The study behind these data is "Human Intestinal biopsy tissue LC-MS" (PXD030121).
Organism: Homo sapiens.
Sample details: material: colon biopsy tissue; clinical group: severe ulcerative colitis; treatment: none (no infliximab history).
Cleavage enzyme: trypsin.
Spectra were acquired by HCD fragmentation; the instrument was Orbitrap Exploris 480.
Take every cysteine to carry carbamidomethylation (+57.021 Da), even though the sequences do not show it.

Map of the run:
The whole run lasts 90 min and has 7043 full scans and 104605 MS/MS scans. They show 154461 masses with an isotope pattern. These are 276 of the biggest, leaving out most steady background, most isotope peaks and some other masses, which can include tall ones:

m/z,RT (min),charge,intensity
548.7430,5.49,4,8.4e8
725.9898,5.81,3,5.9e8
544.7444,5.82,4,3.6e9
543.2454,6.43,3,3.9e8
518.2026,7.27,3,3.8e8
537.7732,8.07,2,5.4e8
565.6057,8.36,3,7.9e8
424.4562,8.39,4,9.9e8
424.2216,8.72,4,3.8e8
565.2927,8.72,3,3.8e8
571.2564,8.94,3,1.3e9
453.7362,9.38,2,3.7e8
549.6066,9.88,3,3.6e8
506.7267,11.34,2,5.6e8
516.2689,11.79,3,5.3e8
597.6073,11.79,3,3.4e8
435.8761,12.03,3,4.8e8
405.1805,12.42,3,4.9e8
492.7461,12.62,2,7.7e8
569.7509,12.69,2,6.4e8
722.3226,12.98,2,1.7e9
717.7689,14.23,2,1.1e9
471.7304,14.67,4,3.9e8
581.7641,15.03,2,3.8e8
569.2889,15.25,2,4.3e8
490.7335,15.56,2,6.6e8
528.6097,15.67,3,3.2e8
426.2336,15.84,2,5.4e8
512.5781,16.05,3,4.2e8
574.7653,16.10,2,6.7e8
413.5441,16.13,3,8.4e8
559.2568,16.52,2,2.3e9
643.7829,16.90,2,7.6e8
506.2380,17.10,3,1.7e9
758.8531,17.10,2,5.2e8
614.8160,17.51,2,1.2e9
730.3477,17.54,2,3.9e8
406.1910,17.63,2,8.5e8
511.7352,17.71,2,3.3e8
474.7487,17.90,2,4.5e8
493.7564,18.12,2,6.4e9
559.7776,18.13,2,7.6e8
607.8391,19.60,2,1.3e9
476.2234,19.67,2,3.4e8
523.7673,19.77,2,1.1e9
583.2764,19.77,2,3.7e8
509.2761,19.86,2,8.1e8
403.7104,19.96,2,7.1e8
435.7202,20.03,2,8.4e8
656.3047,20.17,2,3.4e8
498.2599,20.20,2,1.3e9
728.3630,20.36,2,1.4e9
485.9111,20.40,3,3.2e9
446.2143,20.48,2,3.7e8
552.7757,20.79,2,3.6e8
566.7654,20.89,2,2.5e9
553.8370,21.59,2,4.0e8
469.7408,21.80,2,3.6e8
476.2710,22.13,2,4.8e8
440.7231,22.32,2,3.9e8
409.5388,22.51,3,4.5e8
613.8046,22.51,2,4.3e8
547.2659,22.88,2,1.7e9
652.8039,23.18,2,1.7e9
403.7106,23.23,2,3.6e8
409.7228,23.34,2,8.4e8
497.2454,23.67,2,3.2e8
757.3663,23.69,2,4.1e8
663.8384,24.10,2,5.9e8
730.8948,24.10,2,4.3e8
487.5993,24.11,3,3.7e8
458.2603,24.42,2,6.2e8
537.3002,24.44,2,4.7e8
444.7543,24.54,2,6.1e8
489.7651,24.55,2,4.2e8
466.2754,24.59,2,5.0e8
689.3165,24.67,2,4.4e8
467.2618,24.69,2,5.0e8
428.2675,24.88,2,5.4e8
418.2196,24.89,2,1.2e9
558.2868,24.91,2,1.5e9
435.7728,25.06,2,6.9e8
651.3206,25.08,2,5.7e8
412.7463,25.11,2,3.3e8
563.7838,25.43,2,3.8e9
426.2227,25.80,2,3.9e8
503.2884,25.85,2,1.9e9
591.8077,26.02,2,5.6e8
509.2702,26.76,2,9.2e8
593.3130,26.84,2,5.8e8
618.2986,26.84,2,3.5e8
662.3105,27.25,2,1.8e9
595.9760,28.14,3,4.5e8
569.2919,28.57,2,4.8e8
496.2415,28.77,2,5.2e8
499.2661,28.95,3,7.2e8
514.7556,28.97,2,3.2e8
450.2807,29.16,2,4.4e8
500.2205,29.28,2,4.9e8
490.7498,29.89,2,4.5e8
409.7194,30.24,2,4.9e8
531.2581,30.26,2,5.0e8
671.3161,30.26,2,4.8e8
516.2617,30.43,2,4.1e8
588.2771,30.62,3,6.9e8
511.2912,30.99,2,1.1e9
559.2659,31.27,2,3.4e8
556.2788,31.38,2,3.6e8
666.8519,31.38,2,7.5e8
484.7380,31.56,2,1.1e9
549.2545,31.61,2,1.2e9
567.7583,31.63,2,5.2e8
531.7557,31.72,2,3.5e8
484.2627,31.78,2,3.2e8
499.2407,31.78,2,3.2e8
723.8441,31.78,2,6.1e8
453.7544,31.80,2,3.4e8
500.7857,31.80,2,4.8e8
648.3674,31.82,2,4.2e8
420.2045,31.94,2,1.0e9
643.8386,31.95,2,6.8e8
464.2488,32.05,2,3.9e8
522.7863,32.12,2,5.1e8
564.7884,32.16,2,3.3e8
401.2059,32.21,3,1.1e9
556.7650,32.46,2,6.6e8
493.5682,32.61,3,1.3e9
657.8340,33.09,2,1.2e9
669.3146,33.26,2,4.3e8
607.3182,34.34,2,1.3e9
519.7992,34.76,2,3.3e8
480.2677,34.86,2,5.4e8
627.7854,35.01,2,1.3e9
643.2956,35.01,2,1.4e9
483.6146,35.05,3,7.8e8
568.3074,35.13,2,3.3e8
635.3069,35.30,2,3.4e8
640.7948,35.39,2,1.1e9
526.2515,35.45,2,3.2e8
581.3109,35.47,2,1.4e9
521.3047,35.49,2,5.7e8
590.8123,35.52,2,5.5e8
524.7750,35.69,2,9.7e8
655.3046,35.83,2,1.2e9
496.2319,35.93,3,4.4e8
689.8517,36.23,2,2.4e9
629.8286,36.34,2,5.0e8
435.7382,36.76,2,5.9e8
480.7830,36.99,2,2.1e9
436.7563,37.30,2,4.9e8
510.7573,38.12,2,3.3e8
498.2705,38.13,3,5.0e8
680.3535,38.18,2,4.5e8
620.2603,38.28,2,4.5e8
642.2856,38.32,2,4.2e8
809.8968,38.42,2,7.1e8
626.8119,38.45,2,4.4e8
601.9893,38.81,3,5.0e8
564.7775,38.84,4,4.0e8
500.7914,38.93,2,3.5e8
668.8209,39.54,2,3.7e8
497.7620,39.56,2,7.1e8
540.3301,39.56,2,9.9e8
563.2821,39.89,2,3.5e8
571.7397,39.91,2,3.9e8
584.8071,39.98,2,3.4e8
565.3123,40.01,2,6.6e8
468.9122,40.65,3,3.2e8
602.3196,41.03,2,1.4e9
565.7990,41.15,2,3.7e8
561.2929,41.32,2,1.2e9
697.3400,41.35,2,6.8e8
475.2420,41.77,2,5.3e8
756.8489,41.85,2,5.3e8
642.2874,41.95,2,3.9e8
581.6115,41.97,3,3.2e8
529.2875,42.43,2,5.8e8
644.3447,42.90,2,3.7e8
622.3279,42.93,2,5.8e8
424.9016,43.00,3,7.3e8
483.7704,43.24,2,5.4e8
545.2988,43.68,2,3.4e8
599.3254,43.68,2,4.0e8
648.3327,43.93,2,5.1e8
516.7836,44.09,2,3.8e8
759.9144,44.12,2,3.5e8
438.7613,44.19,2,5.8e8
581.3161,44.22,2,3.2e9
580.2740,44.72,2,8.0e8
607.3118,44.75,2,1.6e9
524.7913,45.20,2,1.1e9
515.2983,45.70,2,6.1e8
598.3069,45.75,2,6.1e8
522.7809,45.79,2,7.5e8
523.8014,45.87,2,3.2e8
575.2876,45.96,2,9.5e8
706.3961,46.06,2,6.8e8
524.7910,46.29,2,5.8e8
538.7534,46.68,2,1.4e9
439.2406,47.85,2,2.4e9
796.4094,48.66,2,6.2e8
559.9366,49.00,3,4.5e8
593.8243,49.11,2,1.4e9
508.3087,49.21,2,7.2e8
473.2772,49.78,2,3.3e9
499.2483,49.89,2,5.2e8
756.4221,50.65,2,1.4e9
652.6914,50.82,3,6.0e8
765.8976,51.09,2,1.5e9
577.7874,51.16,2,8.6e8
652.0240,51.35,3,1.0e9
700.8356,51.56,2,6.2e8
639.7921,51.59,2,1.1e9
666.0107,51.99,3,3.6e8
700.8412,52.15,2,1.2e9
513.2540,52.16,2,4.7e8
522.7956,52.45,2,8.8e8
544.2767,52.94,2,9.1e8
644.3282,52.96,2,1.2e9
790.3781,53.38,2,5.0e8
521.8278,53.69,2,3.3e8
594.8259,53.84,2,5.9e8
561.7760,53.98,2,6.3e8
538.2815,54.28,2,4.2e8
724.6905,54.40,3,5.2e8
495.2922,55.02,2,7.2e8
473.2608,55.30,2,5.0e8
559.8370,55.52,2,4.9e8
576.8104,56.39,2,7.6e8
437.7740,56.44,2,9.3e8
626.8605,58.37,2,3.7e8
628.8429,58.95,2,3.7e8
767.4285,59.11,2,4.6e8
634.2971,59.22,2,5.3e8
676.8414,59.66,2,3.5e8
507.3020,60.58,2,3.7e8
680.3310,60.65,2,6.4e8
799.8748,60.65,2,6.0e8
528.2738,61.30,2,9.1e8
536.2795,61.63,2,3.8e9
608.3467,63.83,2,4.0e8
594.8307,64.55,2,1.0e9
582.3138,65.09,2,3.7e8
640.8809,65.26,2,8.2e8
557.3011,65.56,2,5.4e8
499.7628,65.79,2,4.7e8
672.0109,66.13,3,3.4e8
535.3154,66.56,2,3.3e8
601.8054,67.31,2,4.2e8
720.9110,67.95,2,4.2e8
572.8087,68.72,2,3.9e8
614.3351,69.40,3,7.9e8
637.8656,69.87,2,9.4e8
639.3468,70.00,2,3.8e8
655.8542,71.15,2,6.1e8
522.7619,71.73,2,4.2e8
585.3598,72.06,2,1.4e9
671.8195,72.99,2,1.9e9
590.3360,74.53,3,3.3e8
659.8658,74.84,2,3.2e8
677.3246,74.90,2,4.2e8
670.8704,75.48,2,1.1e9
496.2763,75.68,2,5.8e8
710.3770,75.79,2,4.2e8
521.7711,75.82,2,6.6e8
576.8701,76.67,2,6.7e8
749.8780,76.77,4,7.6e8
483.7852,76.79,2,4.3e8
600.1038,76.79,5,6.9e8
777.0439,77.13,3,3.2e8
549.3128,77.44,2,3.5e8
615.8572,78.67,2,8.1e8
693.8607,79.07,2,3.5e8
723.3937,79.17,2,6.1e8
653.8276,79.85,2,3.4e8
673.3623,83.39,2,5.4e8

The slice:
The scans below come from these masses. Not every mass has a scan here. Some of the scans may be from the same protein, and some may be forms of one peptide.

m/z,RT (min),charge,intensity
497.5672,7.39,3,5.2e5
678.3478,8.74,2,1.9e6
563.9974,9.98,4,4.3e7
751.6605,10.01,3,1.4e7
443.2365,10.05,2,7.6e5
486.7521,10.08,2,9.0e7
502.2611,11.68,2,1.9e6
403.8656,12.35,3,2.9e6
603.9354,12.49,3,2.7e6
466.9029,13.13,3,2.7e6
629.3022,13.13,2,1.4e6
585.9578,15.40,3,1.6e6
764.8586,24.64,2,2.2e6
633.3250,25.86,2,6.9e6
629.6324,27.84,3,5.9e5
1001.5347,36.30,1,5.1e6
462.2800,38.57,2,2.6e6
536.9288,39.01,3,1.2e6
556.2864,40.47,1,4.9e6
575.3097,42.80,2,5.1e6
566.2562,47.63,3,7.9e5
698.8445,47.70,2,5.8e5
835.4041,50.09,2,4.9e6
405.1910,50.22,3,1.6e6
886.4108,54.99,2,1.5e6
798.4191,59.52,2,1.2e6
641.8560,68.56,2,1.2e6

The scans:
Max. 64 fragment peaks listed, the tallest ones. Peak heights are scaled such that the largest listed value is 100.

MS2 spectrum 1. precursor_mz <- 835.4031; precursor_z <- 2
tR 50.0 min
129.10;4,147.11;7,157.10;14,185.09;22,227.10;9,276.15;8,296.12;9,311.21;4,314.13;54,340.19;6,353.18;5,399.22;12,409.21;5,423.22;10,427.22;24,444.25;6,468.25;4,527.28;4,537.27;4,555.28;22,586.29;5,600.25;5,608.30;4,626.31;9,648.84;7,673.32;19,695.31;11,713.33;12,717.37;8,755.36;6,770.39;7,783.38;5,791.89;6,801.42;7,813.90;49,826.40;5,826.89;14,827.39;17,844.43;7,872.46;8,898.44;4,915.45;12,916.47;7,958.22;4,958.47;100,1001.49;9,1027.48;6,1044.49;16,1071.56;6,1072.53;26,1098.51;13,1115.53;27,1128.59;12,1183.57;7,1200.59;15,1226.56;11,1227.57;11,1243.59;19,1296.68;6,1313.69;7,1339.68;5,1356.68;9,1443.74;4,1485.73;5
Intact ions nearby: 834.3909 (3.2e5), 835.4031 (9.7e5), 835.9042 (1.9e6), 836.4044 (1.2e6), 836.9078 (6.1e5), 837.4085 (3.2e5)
Top candidate: SPELQAEAK(carb)SYFEK
Match confidence: very likely
Fragment ions:
m/z 129.10: y1-18
m/z 147.11: y1
m/z 157.10: a2
m/z 185.09: b2
m/z 227.10: int. PE
m/z 276.15: y2
m/z 296.12: b3-18
m/z 314.13: b3
m/z 340.19: int. PEL
m/z 399.22: a4
m/z 409.21: b4-18
m/z 423.22: y3
m/z 427.22: b4
m/z 527.28: a5
m/z 537.27: b5-18
m/z 555.28: b5
m/z 586.29: y4
m/z 608.30: b6-18
m/z 626.31: b6
m/z 673.32: y5
m/z 755.36: b7
m/z 783.38: y13-17(2+)
m/z 791.89: y13(2+)
m/z 826.40: b8
m/z 826.89: precursor-17(2+)
m/z 827.39: y6-17
m/z 844.43: y6
m/z 898.44: y7-17
m/z 915.45: y7
m/z 1027.48: y8-17
m/z 1044.49: y8
m/z 1098.51: y9-17
m/z 1115.53: y9
m/z 1226.56: y10-17
m/z 1227.57: y10-17+i
m/z 1243.59: y10
m/z 1356.68: y11
m/z 1485.73: y12

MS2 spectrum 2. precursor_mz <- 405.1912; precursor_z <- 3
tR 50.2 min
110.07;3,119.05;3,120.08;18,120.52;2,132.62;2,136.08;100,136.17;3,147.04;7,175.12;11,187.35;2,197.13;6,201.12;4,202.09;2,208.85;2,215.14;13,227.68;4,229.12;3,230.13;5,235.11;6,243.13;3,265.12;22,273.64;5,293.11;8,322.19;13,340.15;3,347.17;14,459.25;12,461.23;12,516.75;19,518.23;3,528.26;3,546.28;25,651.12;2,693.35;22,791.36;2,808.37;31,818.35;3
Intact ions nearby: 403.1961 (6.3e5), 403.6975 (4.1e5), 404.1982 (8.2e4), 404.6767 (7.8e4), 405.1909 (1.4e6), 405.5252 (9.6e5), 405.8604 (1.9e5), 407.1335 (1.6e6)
Top candidate: YELDFSHFR
Match confidence: near certain
Fragment ions:
m/z 110.07: H immonium
m/z 120.08: F immonium
m/z 136.08: Y immonium
m/z 175.12: y1
m/z 201.12: int. LD-28
m/z 215.14: int. EL-28
m/z 229.12: int. LD
m/z 230.13: y3(2+)
m/z 235.11: int. FS
m/z 243.13: int. EL
m/z 265.12: a2
m/z 273.64: y4(2+)
m/z 293.11: b2
m/z 322.19: y2
m/z 347.17: y5(2+)
m/z 459.25: y3
m/z 461.23: y7(2+)
m/z 516.75: y8-18(2+)
m/z 528.26: y4-18
m/z 546.28: y4
m/z 693.35: y5
m/z 808.37: y6

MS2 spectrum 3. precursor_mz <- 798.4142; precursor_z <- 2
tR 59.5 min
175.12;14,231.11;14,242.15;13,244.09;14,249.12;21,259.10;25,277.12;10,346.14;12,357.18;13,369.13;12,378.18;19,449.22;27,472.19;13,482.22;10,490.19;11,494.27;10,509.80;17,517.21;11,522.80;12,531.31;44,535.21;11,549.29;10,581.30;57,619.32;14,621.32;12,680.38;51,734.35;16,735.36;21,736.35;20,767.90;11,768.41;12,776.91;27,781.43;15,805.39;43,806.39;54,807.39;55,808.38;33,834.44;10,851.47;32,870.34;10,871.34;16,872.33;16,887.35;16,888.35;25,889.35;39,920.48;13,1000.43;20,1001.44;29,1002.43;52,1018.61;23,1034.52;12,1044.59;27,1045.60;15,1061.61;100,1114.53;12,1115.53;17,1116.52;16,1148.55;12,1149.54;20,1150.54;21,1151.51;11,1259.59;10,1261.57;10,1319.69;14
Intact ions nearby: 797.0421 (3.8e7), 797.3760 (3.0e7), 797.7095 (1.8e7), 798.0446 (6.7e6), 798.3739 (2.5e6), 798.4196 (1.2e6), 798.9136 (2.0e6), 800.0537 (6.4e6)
Top candidate: EFSGNPIK(carb)VSFATR
Match confidence: very likely
Fragment ions:
m/z 175.12: y1
m/z 249.12: a2
m/z 259.10: b2-18
m/z 277.12: b2
m/z 346.14: b3-18
m/z 494.27: y4
m/z 517.21: b5-18
m/z 522.80: y9-17(2+)
m/z 531.31: y9(2+)
m/z 535.21: b5
m/z 581.30: y5
m/z 680.38: y6
m/z 834.44: y7-17
m/z 851.47: y7
m/z 1044.59: y9-17
m/z 1061.61: y9

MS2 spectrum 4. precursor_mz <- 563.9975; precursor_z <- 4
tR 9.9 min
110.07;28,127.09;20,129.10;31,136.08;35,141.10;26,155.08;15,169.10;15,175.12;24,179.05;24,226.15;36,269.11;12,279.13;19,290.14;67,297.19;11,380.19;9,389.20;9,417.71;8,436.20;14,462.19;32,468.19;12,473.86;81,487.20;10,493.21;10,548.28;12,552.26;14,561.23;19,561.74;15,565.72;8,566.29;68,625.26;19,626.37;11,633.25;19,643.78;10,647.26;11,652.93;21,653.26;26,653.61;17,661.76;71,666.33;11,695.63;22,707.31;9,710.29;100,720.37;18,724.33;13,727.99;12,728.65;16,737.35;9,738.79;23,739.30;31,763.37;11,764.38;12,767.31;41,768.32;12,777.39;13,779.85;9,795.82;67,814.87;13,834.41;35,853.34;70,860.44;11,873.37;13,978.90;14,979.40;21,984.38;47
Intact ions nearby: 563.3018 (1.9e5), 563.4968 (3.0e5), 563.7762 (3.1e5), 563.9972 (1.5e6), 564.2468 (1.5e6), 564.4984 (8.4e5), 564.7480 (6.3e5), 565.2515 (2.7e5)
Top candidate: APKPDGPGGGPGGSHMGGNYGDDR
Match confidence: near certain
Fragment ions:
m/z 110.07: H immonium
m/z 127.09: int. GP-28
m/z 136.08: Y immonium
m/z 141.10: a2
m/z 155.08: int. GP
m/z 169.10: b2
m/z 175.12: y1
m/z 226.15: int. PK
m/z 269.11: int. HM
m/z 290.14: y2
m/z 297.19: b3
m/z 380.19: b9-18(2+)
m/z 389.20: b9(2+)
m/z 417.71: b10(2+)
m/z 436.20: int. PGGSH
m/z 462.19: y4
m/z 473.86: y14(3+)
m/z 548.28: b6-18
m/z 561.23: y10(2+)
m/z 566.29: b6
m/z 625.26: y5
m/z 633.25: y12(2+)
m/z 652.93: y21(3+)
m/z 653.26: y13-17(2+)
m/z 661.76: y13(2+)
m/z 695.63: y22(3+)
m/z 710.29: y14(2+)
m/z 720.37: b8
m/z 727.99: y23(3+)
m/z 738.79: y15(2+)
m/z 739.30: y6
m/z 767.31: y16(2+)
m/z 777.39: b9
m/z 795.82: y17(2+)
m/z 814.87: b19(2+)
m/z 834.41: b10
m/z 853.34: y8
m/z 978.90: y21(2+)
m/z 979.40: y21(2+)+i
m/z 984.38: y9

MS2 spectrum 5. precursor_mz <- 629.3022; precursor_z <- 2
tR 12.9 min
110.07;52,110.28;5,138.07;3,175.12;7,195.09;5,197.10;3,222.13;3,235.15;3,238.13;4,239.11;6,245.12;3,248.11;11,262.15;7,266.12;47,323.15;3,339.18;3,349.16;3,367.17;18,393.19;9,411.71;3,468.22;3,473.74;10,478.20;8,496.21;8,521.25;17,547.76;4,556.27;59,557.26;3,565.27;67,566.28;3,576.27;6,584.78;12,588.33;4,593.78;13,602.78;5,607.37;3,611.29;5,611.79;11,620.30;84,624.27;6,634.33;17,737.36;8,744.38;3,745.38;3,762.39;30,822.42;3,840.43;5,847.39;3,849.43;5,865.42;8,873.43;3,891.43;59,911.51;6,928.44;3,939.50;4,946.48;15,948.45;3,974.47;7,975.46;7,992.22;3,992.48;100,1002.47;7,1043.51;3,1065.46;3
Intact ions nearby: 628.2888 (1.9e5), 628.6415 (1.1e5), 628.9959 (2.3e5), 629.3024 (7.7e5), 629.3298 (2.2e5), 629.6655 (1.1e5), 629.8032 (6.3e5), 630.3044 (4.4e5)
Top candidate: AGHTEQLQMSR
Match confidence: near certain
Fragment ions:
m/z 110.07: H immonium
m/z 175.12: y1
m/z 195.09: int. GH
m/z 238.13: a3
m/z 239.11: int. HT
m/z 245.12: y2-17
m/z 248.11: b3-18
m/z 262.15: y2
m/z 266.12: b3
m/z 339.18: a4
m/z 349.16: b4-18
m/z 367.17: b4
m/z 393.19: y3
m/z 468.22: a5
m/z 478.20: b5-18
m/z 496.21: b5
m/z 521.25: y4
m/z 556.27: y9-18(2+)
m/z 565.27: y9(2+)
m/z 584.78: y10-18(2+)
m/z 593.78: y10(2+)
m/z 620.30: precursor-18(2+)
m/z 624.27: b6
m/z 634.33: y5
m/z 737.36: b7
m/z 744.38: y6-18
m/z 762.39: y6
m/z 865.42: b8
m/z 873.43: y7-18
m/z 891.43: y7
m/z 974.47: y8-18
m/z 975.46: y8-17
m/z 992.48: y8
m/z 1065.46: b10-18

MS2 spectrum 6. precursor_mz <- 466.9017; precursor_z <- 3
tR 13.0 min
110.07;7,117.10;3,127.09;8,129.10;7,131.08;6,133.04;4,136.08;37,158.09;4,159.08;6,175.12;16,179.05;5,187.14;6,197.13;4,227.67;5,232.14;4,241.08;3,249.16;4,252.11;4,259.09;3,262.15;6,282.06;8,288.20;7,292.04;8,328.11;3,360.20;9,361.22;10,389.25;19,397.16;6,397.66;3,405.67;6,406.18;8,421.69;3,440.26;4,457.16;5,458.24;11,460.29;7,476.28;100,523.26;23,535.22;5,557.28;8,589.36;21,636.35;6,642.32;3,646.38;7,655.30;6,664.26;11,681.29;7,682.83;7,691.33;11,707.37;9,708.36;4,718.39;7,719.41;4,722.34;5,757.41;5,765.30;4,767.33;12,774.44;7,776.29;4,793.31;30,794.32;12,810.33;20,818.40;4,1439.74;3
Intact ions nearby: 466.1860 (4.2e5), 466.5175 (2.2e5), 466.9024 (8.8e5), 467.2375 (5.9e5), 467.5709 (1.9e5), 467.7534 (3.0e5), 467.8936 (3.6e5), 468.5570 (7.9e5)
Top candidate: K(carb)NHEEEISTLR
Match confidence: likely
Alternative assignments: (carb)-KNHEEEISTLR (long shot)
Fragment ions, taking the likeliest candidate:
m/z 110.07: H immonium
m/z 158.09: y1-17
m/z 175.12: y1
m/z 241.08: int. EE-18
m/z 252.11: int. NH
m/z 259.09: int. EE
m/z 288.20: y2
m/z 389.25: y3
m/z 397.16: b6-17(2+)
m/z 405.67: b6(2+)
m/z 406.18: b3-17
m/z 476.28: y4
m/z 535.22: b4-17
m/z 557.28: y9(2+)
m/z 589.36: y5
m/z 664.26: b5-17
m/z 681.29: b5
m/z 793.31: b6-17
m/z 810.33: b6

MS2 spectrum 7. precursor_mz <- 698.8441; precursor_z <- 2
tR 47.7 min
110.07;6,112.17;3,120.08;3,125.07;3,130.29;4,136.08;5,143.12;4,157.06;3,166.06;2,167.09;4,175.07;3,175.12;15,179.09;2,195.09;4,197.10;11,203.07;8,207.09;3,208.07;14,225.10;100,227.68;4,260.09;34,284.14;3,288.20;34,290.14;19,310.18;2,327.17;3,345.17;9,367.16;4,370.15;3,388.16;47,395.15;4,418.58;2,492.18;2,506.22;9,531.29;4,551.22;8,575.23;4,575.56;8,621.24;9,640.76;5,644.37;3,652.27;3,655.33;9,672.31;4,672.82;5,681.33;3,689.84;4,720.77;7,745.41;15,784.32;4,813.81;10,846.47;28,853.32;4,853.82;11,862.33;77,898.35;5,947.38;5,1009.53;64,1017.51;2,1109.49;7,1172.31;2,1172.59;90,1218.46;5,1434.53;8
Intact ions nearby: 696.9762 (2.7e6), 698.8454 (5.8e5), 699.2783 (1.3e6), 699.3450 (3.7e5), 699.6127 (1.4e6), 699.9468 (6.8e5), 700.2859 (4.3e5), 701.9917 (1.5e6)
Top candidate: SHYYTTIQDLR
Match confidence: near certain
Fragment ions:
m/z 110.07: H immonium
m/z 136.08: Y immonium
m/z 175.12: y1
m/z 197.10: a2
m/z 207.09: b2-18
m/z 225.10: b2
m/z 288.20: y2
m/z 370.15: b3-18
m/z 388.16: b3
m/z 531.29: y4
m/z 551.22: b4
m/z 644.37: y5
m/z 652.27: b5
m/z 655.33: y10(2+)
m/z 689.84: precursor-18(2+)
m/z 745.41: y6
m/z 846.47: y7
m/z 1009.53: y8
m/z 1109.49: b9
m/z 1172.59: y9

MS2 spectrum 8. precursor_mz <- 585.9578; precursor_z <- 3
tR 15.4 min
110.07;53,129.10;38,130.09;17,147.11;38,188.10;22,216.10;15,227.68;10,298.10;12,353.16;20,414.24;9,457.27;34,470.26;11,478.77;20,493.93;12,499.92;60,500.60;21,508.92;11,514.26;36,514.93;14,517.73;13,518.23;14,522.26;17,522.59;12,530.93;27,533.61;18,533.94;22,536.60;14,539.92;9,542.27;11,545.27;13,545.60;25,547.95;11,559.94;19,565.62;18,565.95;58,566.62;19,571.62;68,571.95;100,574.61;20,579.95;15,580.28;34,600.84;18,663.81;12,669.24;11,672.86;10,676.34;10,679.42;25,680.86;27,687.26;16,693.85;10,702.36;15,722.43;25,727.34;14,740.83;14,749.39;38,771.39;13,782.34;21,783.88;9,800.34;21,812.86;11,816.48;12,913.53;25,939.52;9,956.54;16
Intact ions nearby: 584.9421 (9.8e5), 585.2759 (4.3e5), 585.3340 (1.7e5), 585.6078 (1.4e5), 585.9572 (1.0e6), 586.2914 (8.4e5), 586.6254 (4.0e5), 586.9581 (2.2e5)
Top candidate: NTHCSSLPHYQK(carb)LK
Match confidence: long shot
Fragment ions:
m/z 110.07: H immonium
m/z 129.10: y1-18
m/z 130.09: y1-17
m/z 147.11: y1
m/z 188.10: a2
m/z 216.10: b2
m/z 353.16: b3
m/z 470.26: y7-17(2+)
m/z 478.77: y7(2+)
m/z 517.73: b9(2+)
m/z 547.95: y13(3+)
m/z 579.95: precursor-18(3+)
m/z 580.28: precursor-17(3+)
m/z 669.24: b6-18
m/z 687.26: b6
m/z 693.85: y11-17(2+)
m/z 702.36: y11(2+)
m/z 722.43: y5
m/z 782.34: b7-18
m/z 800.34: b7
m/z 939.52: y7-17
m/z 956.54: y7

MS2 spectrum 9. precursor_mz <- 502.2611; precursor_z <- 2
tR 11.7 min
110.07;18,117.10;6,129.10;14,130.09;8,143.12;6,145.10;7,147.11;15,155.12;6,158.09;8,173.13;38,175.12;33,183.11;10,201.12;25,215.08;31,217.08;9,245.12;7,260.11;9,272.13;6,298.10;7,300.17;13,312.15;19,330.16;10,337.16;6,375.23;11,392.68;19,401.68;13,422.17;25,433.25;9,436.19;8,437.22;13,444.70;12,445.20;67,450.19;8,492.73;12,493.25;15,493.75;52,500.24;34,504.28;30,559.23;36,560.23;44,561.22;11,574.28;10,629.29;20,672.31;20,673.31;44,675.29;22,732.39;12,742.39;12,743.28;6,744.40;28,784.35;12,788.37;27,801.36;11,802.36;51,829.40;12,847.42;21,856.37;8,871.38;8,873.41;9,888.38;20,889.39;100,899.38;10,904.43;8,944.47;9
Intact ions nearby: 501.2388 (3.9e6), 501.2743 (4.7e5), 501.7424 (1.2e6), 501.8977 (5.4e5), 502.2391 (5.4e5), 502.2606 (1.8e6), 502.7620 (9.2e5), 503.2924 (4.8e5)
Top candidate: RDLDELSR
Match confidence: near certain
Fragment ions:
m/z 158.09: y1-17
m/z 175.12: y1
m/z 245.12: y2-17
m/z 272.13: b2
m/z 312.15: int. ELS-18
m/z 330.16: int. ELS
m/z 375.23: y3
m/z 493.25: precursor-18(2+)
m/z 493.75: precursor-17(2+)
m/z 500.24: b4
m/z 504.28: y4
m/z 629.29: b5
m/z 732.39: y6
m/z 829.40: b7
m/z 847.42: y7

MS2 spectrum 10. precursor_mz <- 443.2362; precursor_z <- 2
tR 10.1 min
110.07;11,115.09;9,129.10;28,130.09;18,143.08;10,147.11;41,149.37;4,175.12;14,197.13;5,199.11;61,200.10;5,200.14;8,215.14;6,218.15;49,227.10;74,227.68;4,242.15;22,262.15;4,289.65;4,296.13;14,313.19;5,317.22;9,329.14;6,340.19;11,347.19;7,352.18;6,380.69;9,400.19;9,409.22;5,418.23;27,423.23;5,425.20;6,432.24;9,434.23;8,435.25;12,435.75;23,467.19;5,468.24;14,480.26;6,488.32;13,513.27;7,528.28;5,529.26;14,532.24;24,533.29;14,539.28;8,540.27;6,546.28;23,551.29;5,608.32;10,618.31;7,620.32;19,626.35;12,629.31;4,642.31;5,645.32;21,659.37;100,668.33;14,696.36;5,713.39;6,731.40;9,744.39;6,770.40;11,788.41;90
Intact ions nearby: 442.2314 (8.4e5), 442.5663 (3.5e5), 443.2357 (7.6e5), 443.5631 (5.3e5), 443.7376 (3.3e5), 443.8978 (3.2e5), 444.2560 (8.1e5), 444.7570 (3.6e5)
Top candidate: PELQAEAK
Match confidence: near certain
Fragment ions:
m/z 129.10: y1-18
m/z 130.09: y1-17
m/z 147.11: y1
m/z 199.11: a2
m/z 200.14: y2-18
m/z 218.15: y2
m/z 227.10: b2
m/z 242.15: int. LQ
m/z 313.19: int. LQA
m/z 329.14: int. QAE
m/z 340.19: b3
m/z 347.19: y3
m/z 418.23: y4
m/z 434.23: precursor-18(2+)
m/z 468.24: b4
m/z 528.28: y5-18
m/z 529.26: y5-17
m/z 539.28: b5
m/z 546.28: y5
m/z 659.37: y6
m/z 668.33: b6
m/z 770.40: y7-18
m/z 788.41: y7

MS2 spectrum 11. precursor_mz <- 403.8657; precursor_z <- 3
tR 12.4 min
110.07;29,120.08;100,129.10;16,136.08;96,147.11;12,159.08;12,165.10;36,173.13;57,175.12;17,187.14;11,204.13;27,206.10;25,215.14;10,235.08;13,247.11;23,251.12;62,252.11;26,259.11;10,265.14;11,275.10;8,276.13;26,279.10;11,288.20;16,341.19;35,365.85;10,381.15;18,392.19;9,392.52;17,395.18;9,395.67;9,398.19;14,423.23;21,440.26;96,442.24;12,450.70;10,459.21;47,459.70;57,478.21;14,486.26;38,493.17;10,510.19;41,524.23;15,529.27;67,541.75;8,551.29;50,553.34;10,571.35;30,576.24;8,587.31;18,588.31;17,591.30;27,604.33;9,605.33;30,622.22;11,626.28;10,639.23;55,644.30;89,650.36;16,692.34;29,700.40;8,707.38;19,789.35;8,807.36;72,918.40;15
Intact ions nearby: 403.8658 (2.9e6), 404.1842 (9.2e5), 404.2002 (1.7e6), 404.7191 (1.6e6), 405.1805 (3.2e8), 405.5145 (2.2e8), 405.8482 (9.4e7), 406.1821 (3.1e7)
Top candidate: NHEEEIST(-h2o)LR
Match confidence: toss-up
Alternative assignments: NHEEEIS(-h2o)TLR (long shot)
Fragment ions, taking the likeliest candidate:
m/z 110.07: H immonium
m/z 175.12: y1
m/z 235.08: b2-17
m/z 252.11: b2
m/z 288.20: y2
m/z 365.85: y9(3+)
m/z 381.15: b3
m/z 398.19: precursor-17(3+)
m/z 440.26: y4-18
m/z 459.21: int. EEIS
m/z 493.17: b4-17
m/z 510.19: b4
m/z 553.34: y5-18
m/z 571.35: y5
m/z 639.23: b5
m/z 700.40: y6

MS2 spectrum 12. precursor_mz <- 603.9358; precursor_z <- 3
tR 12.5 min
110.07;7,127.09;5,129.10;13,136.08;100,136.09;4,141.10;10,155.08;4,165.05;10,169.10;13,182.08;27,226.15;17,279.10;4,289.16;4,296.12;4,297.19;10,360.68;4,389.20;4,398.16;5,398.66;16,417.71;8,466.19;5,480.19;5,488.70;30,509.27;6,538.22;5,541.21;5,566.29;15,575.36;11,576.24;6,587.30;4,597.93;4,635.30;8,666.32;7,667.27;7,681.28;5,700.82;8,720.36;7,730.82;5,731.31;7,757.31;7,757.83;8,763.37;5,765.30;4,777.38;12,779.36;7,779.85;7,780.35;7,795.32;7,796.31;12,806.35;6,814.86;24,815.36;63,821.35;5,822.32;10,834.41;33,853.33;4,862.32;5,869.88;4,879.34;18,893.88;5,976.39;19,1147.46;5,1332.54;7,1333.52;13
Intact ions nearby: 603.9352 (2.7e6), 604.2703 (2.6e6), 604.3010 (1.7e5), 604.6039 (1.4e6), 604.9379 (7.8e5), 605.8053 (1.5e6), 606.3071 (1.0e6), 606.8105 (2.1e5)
Compared with scan 4, this peptide measures about 443.18 Da lighter. Shared peaks include that scan's b3, b6, b8, b9, b9(2+), b10, b10(2+) and b19(2+). Moved by the same mass, divided by the ion's charge: scan 4's y5 to 182.08 (y1 here), y6 to 296.12 (y2 here), y9 to 541.21 (y5 here), y14(2+) to 488.70 (y10(2+) here), y21(2+) to 757.31 (y17(2+) here).
Top candidate: APKPDGPGGGPGGSHMGGNY
Match confidence: near certain
Fragment ions:
m/z 110.07: H immonium
m/z 127.09: int. GP-28
m/z 136.08: Y immonium
m/z 141.10: a2
m/z 155.08: int. GP
m/z 169.10: b2
m/z 182.08: y1
m/z 226.15: int. PK
m/z 279.10: y2-17
m/z 296.12: y2
m/z 297.19: b3
m/z 360.68: b8(2+)
m/z 389.20: b9(2+)
m/z 417.71: b10(2+)
m/z 480.19: y10-17(2+)
m/z 488.70: y10(2+)
m/z 509.27: b5
m/z 541.21: y5
m/z 566.29: b6
m/z 597.93: precursor-18(3+)
m/z 635.30: b15(2+)
m/z 700.82: b16(2+)
m/z 720.36: b8
m/z 757.31: y17(2+)
m/z 757.83: b18(2+)
m/z 777.38: b9
m/z 806.35: b19-17(2+)
m/z 814.86: b19(2+)
m/z 821.35: y18(2+)
m/z 822.32: y8
m/z 834.41: b10
m/z 862.32: y9-17
m/z 869.88: y19(2+)
m/z 879.34: y9
m/z 976.39: y10
m/z 1147.46: y13

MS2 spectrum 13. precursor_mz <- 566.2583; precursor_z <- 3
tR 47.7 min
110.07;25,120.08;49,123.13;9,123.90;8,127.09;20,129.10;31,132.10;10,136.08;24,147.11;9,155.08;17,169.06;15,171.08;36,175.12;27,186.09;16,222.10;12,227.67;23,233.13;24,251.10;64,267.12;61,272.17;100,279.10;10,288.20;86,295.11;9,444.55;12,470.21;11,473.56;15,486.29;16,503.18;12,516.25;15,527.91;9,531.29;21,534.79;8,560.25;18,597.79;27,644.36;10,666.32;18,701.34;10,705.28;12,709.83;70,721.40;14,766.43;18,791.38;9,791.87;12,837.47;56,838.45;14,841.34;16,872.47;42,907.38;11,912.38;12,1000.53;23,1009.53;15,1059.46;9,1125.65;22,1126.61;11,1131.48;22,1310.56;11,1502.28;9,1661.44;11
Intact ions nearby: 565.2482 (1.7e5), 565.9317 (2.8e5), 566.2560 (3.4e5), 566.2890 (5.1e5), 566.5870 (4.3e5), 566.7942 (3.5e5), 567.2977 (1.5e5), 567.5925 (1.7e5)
Top candidate: unknown

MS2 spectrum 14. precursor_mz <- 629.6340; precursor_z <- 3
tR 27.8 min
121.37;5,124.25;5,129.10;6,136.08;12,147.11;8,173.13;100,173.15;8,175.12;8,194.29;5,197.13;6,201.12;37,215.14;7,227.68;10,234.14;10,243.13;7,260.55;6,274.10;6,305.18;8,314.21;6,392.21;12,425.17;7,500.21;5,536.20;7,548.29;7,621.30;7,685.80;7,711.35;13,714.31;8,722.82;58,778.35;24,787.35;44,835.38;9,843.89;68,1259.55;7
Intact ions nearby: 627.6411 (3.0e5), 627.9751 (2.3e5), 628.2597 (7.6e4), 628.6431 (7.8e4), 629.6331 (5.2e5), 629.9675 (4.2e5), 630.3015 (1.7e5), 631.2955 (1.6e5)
Top candidate: SLLEGQED(-h2o)HYNNLSASK
Match confidence: toss-up
Alternative assignments: SLLEGQE(-h2o)DHYNNLSASK (long shot)
Fragment ions, taking the likeliest candidate:
m/z 129.10: y1-18
m/z 136.08: Y immonium
m/z 147.11: y1
m/z 173.13: a2
m/z 201.12: b2
m/z 215.14: int. LE-28
m/z 234.14: y2
m/z 243.13: int. LE
m/z 305.18: y3
m/z 314.21: b3
m/z 392.21: y4
m/z 685.80: y12-17(2+)
m/z 714.31: y13-17(2+)
m/z 722.82: y13(2+)
m/z 778.35: y14-18(2+)
m/z 787.35: y14(2+)
m/z 835.38: y15-17(2+)
m/z 843.89: y15(2+)

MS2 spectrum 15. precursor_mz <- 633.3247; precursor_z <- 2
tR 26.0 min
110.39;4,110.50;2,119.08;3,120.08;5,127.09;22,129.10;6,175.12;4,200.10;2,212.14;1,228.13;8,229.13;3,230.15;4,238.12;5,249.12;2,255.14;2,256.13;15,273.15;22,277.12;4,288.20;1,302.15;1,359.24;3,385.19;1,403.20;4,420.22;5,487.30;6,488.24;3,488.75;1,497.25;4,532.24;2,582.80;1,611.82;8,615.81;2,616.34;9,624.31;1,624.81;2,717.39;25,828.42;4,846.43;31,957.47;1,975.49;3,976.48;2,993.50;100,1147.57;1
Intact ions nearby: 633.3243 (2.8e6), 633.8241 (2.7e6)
Top candidate: TK(carb)FETEQALR
Match confidence: very likely
Fragment ions:
m/z 120.08: F immonium
m/z 175.12: y1
m/z 200.10: int. QA
m/z 249.12: int. FE-28
m/z 255.14: b2-18
m/z 256.13: b2-17
m/z 273.15: b2
m/z 277.12: int. FE
m/z 288.20: y2
m/z 359.24: y3
m/z 403.20: b3-17
m/z 420.22: b3
m/z 487.30: y4
m/z 497.25: y8(2+)
m/z 532.24: b4-17
m/z 582.80: y9(2+)
m/z 616.34: y5
m/z 624.31: precursor-18(2+)
m/z 624.81: precursor-17(2+)
m/z 717.39: y6
m/z 828.42: y7-18
m/z 846.43: y7
m/z 975.49: y8-18
m/z 993.50: y8
m/z 1147.57: y9-17

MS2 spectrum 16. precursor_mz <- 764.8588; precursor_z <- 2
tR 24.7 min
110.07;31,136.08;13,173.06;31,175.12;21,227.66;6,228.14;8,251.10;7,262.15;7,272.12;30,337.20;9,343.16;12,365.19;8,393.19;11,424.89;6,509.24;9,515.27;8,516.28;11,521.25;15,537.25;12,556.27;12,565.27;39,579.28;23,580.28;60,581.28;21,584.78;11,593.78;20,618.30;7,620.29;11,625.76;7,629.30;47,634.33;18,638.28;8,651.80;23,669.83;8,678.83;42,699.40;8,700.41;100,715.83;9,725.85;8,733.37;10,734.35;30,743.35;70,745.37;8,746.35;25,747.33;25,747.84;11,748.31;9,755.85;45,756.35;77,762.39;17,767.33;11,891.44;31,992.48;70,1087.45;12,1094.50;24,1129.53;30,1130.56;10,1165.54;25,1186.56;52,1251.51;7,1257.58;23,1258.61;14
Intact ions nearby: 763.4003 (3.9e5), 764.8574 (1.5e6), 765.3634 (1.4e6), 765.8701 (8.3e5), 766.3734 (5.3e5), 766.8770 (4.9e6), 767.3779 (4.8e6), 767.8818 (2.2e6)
Relative to scan 5, this peptide measures about 271.11 Da heavier. The peaks in common include scan 5's y3, y4, y5, y6, y7, y8, y9(2+) and y10(2+). Shifted by that mass: scan 5's b3 to 537.25 (b5 here), b4 to 638.28 (b6 here), b5 to 767.33 (b7 here).
Top candidate: (carb)-EVAGHTEQLQMSR
Match confidence: very likely
Fragment ions:
m/z 110.07: H immonium
m/z 173.06: b1
m/z 175.12: y1
m/z 262.15: y2
m/z 272.12: b2
m/z 343.16: b3
m/z 365.19: int. VAGH
m/z 393.19: y3
m/z 509.24: a5
m/z 521.25: y4
m/z 537.25: b5
m/z 556.27: y9-18(2+)
m/z 565.27: y9(2+)
m/z 584.78: y10-18(2+)
m/z 593.78: y10(2+)
m/z 620.29: y11-18(2+)
m/z 629.30: y11(2+)
m/z 634.33: y5
m/z 638.28: b6
m/z 669.83: y12-18(2+)
m/z 678.83: y12(2+)
m/z 745.37: y6-17
m/z 755.85: precursor-18(2+)
m/z 756.35: precursor-17(2+)
m/z 762.39: y6
m/z 767.33: b7
m/z 891.44: y7
m/z 992.48: y8
m/z 1129.53: y9
m/z 1186.56: y10
m/z 1257.58: y11

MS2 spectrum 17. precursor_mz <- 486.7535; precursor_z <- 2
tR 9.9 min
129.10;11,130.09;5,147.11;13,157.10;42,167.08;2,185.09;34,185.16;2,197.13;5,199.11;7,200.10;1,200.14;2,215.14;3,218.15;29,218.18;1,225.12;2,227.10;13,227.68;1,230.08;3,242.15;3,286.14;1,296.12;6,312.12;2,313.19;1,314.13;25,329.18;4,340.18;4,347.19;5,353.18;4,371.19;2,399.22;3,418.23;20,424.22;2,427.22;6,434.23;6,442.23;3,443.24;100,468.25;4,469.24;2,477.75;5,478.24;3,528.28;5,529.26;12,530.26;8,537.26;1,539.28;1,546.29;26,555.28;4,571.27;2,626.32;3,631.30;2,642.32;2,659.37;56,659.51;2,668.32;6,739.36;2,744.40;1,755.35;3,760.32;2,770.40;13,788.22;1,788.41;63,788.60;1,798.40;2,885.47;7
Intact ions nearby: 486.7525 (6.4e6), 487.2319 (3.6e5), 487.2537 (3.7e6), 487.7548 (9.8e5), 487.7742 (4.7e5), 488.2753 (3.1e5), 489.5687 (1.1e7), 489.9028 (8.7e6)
Relative to scan 10, the neutral mass is about 87.03 Da heavier. The peaks in common include that scan's y1, y2, y3, y4, y5, y6 and y7. Shifted by that mass: scan 10's b2 to 314.13 (b3 here), b3 to 427.22 (b4 here), b4 to 555.28 (b5 here), b6 to 755.35 (b7 here).
Top candidate: SPELQAEAK
Match confidence: near certain
Fragment ions:
m/z 129.10: y1-18
m/z 130.09: y1-17
m/z 147.11: y1
m/z 157.10: a2
m/z 167.08: b2-18
m/z 185.09: b2
m/z 199.11: int. PE-28
m/z 200.10: int. QA
m/z 200.14: y2-18
m/z 218.15: y2
m/z 227.10: int. PE
m/z 242.15: int. LQ
m/z 286.14: a3
m/z 296.12: b3-18
m/z 313.19: int. LQA
m/z 314.13: b3
m/z 329.18: y3-18
m/z 340.18: int. PEL
m/z 347.19: y3
m/z 353.18: int. ELQ-18
m/z 371.19: int. ELQ
m/z 399.22: a4
m/z 418.23: y4
m/z 427.22: b4
m/z 434.23: y8-18(2+)
m/z 442.23: int. ELQA
m/z 443.24: y8(2+)
m/z 468.25: int. PELQ
m/z 477.75: precursor-18(2+)
m/z 528.28: y5-18
m/z 529.26: y5-17
m/z 537.26: b5-18
m/z 539.28: int. PELQA
m/z 546.29: y5
m/z 555.28: b5
m/z 659.37: y6
m/z 668.32: int. PELQAE
m/z 755.35: b7
m/z 770.40: y7-18
m/z 788.41: y7
m/z 885.47: y8

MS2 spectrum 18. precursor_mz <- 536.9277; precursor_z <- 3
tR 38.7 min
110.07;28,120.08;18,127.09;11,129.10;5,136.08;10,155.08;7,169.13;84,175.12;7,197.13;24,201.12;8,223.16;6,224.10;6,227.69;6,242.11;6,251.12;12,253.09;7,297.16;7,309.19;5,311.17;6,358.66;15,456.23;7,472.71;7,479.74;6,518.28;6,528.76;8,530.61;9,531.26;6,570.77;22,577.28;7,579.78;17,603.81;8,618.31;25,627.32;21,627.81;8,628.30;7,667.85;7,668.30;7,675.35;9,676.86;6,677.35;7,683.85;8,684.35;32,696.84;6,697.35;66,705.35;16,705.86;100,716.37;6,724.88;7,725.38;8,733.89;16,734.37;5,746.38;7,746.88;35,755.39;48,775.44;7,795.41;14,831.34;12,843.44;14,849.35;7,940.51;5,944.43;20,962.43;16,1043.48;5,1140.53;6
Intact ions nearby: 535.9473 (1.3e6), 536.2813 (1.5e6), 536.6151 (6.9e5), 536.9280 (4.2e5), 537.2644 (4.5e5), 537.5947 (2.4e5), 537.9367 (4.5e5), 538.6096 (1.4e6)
Top candidate: no confident match

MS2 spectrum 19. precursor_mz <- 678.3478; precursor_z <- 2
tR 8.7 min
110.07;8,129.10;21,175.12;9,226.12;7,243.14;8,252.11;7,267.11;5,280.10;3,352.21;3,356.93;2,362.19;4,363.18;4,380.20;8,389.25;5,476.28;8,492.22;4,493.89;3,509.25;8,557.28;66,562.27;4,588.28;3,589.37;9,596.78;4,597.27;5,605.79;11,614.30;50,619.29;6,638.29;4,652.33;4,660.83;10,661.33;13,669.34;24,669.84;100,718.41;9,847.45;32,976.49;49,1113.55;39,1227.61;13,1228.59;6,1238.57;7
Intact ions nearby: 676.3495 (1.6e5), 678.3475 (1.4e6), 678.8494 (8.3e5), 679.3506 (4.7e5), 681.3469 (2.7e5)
Top candidate: KNHEEEISTLR
Match confidence: near certain
Fragment ions:
m/z 110.07: H immonium
m/z 175.12: y1
m/z 226.12: b2-17
m/z 243.14: b2
m/z 252.11: int. NH
m/z 267.11: int. HE
m/z 352.21: a3
m/z 362.19: b3-18
m/z 363.18: b3-17
m/z 380.20: b3
m/z 389.25: y3
m/z 476.28: y4
m/z 492.22: b4-17
m/z 509.25: b4
m/z 557.28: y9(2+)
m/z 589.37: y5
m/z 605.79: y10-17(2+)
m/z 614.30: y10(2+)
m/z 638.29: b5
m/z 669.34: precursor-18(2+)
m/z 669.84: precursor-17(2+)
m/z 718.41: y6
m/z 847.45: y7
m/z 976.49: y8
m/z 1113.55: y9

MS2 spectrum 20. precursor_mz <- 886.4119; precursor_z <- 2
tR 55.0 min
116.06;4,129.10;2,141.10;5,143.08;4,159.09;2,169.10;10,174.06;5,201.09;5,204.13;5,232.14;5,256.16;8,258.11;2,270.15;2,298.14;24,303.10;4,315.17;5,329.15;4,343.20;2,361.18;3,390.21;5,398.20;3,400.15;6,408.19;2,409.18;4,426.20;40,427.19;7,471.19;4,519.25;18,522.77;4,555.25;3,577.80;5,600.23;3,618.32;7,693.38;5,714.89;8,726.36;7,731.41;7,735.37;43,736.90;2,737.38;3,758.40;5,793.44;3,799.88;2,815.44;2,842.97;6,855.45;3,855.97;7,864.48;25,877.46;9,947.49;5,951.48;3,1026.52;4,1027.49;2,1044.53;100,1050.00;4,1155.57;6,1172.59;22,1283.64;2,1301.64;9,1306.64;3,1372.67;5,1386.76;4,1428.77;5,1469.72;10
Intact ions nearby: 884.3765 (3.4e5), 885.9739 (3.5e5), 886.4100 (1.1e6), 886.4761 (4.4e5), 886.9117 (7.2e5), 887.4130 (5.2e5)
Top candidate: (ac)-MEPAEQPSELVSAEGR
Match confidence: near certain
Fragment ions:
m/z 141.10: int. PA-28
m/z 169.10: int. PA
m/z 174.06: b1
m/z 201.09: int. AE
m/z 232.14: y2
m/z 258.11: int. EQ
m/z 298.14: int. EPA
m/z 303.10: b2
m/z 329.15: int. AEQ
m/z 361.18: y3
m/z 400.15: b3
m/z 426.20: int. PAEQ
m/z 471.19: b4
m/z 519.25: y5
m/z 522.77: y10(2+)
m/z 577.80: y11-18(2+)
m/z 600.23: b5
m/z 618.32: y6
m/z 726.36: y14-18(2+)
m/z 731.41: y7
m/z 735.37: y14(2+)
m/z 799.88: y15(2+)
m/z 947.49: y9
m/z 1026.52: y10-18
m/z 1027.49: y10-17
m/z 1044.53: y10
m/z 1155.57: y11-17
m/z 1172.59: y11
m/z 1301.64: y12
m/z 1372.67: y13
m/z 1469.72: y14

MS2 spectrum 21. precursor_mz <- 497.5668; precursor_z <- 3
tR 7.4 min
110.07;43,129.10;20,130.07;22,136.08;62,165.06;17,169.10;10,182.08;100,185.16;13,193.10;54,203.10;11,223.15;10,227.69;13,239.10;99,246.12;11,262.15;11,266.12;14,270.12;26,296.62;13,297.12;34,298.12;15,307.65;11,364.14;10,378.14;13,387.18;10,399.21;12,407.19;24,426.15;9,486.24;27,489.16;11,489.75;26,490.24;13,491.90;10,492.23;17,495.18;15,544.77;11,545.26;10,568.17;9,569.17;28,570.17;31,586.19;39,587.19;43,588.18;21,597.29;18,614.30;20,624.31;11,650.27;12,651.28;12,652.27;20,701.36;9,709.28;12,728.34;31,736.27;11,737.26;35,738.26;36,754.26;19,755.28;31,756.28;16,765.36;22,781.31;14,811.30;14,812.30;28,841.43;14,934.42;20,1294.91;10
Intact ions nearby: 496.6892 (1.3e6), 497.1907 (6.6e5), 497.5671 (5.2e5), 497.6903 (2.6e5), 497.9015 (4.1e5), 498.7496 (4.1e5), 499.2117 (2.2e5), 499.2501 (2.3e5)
Top candidate: (pyro)-EWSQHINGASHSR
Match confidence: toss-up
Fragment ions:
m/z 110.07: H immonium
m/z 262.15: y2
m/z 270.12: a2
m/z 298.12: b2
m/z 307.65: y6(2+)
m/z 399.21: y3
m/z 486.24: y4
m/z 489.75: y9(2+)
m/z 491.90: precursor-17(3+)
m/z 544.77: y10-18(2+)
m/z 545.26: y10-17(2+)
m/z 597.29: y11(2+)
m/z 614.30: y6
m/z 650.27: b5
m/z 728.34: y7
m/z 841.43: y8
m/z 934.42: b8

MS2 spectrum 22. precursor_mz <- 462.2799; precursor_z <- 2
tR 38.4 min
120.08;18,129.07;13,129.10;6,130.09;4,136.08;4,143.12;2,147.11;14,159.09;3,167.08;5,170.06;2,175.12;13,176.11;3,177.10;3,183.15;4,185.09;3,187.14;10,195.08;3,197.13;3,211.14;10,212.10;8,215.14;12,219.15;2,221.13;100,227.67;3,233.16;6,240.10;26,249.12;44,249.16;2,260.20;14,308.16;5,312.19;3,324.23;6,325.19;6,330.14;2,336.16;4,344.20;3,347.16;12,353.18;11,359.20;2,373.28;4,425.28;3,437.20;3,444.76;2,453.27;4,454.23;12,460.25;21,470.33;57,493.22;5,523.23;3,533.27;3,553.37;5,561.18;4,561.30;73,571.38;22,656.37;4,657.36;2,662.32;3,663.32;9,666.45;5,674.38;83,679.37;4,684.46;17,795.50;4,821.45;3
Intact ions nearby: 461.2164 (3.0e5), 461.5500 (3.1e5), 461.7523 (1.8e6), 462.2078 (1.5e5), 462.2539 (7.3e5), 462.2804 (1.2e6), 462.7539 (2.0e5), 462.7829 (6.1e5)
Top candidate: (pyro)-EQLTPLIK
Match confidence: likely
Fragment ions:
m/z 129.10: y1-18
m/z 130.09: y1-17
m/z 147.11: y1
m/z 212.10: a2
m/z 240.10: b2
m/z 260.20: y2
m/z 312.19: int. LTP
m/z 324.23: int. PLI
m/z 325.19: a3
m/z 336.16: b3-17
m/z 353.18: b3
m/z 373.28: y3
m/z 437.20: b4-17
m/z 454.23: b4
m/z 470.33: y4
m/z 533.27: b5-18
m/z 553.37: y5-18
m/z 571.38: y5
m/z 666.45: y6-18
m/z 684.46: y6
m/z 795.50: y7-17

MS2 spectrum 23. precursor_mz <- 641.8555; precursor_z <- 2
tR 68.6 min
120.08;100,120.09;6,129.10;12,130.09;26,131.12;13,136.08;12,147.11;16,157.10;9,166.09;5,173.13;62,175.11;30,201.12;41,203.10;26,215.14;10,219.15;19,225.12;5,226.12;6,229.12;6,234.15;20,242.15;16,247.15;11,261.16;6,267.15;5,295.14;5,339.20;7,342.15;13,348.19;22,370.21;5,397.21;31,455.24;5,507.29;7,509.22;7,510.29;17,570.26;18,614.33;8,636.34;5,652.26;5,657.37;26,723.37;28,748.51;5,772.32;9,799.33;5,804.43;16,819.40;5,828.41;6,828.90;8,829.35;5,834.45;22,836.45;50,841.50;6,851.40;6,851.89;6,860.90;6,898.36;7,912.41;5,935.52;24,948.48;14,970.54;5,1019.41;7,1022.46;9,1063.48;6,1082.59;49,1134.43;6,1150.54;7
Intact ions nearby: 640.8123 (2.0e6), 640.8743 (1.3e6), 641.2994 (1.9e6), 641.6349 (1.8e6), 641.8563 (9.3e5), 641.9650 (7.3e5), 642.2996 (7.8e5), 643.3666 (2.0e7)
Top candidate: TVFVLSENFVK
Match confidence: near certain
Fragment ions:
m/z 120.08: F immonium
m/z 129.10: y1-18
m/z 130.09: y1-17
m/z 147.11: y1
m/z 173.13: a2
m/z 201.12: b2
m/z 219.15: int. VF-28
m/z 247.15: int. VF
m/z 348.19: b3
m/z 507.29: y4
m/z 636.34: y5
m/z 723.37: y6
m/z 836.45: y7
m/z 935.52: y8
m/z 1082.59: y9
Probably co-isolated: TTPPM(ox)LDSDGSFFLYSK (3+, m/z 641.30): b2 203.10, y2 234.15, b4 397.21, y4 510.29, y6 804.43, y8 948.48, y10 1150.54

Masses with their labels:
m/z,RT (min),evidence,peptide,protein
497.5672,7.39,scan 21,(pyro)-EWSQHINGASHSR (uncertain),"MATR3, if the peptide is right"
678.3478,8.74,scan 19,KNHEEEISTLR,KRT19 (or a close relative)
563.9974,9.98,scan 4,APKPDGPGGGPGGSHMGGNYGDDR,FUS
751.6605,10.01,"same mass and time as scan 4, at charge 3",APKPDGPGGGPGGSHMGGNYGDDR,FUS
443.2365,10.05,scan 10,PELQAEAK,APOA2
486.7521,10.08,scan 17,SPELQAEAK,APOA2
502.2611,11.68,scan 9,RDLDELSR,MATR3
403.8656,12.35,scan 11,NHEEEIST(-h2o)LR (site uncertain),KRT19 (or a close relative)
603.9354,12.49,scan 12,APKPDGPGGGPGGSHMGGNY,FUS
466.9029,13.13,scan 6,K(carb)NHEEEISTLR (site uncertain),KRT19 (or a close relative)
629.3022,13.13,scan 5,AGHTEQLQMSR,KRT19 (or a close relative)
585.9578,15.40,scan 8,NTHCSSLPHYQK(carb)LK (only a guess),"MATR3, if the peptide is right"
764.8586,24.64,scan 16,(carb)-EVAGHTEQLQMSR,KRT19 (or a close relative)
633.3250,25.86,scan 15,TK(carb)FETEQALR,KRT19 (or a close relative)
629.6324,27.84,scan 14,SLLEGQED(-h2o)HYNNLSASK (uncertain),"KRT19 (or a close relative), if the peptide is right"
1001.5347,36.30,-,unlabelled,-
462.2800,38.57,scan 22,(pyro)-EQLTPLIK (uncertain),"APOA2, if the peptide is right"
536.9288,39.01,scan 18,unlabelled,-
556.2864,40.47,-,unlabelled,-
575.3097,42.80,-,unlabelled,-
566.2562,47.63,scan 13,unlabelled,-
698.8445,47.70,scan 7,SHYYTTIQDLR,KRT19 (or a close relative)
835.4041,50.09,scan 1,SPELQAEAK(carb)SYFEK,APOA2
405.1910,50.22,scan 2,YELDFSHFR,TLR2
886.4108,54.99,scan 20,(ac)-MEPAEQPSELVSAEGR,RABIF
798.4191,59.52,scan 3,EFSGNPIK(carb)VSFATR,FUS
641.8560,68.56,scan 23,TVFVLSENFVK,TLR2

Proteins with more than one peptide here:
- Scans 1, 10 and 17: 3 peptides of Apolipoprotein A-II (APOA2, P02652). These scans cover residues 54-67 of its 100 residues. Scan 22 may belong here too.
- Scans 2 and 23: 2 peptides of Toll-like receptor 2 (TLR2, O60603). These scans cover residues 699-709 and 715-723 of its 784 residues.
- Scans 3, 4 and 12: 3 peptides of RNA-binding protein FUS (FUS, P35637). These scans cover residues 358-371 and 449-472 of its 526 residues.
- Scans 5, 6, 7, 11, 15, 16 and 19: 6 peptides of Keratin, type I cytoskeletal 19 (KRT19, P08727). These scans cover residues 128-138, 167-176, 216-226 and 281-293 of its 400 residues. 1 of the peptides could also come from a close relative. Scan 14 may belong here too.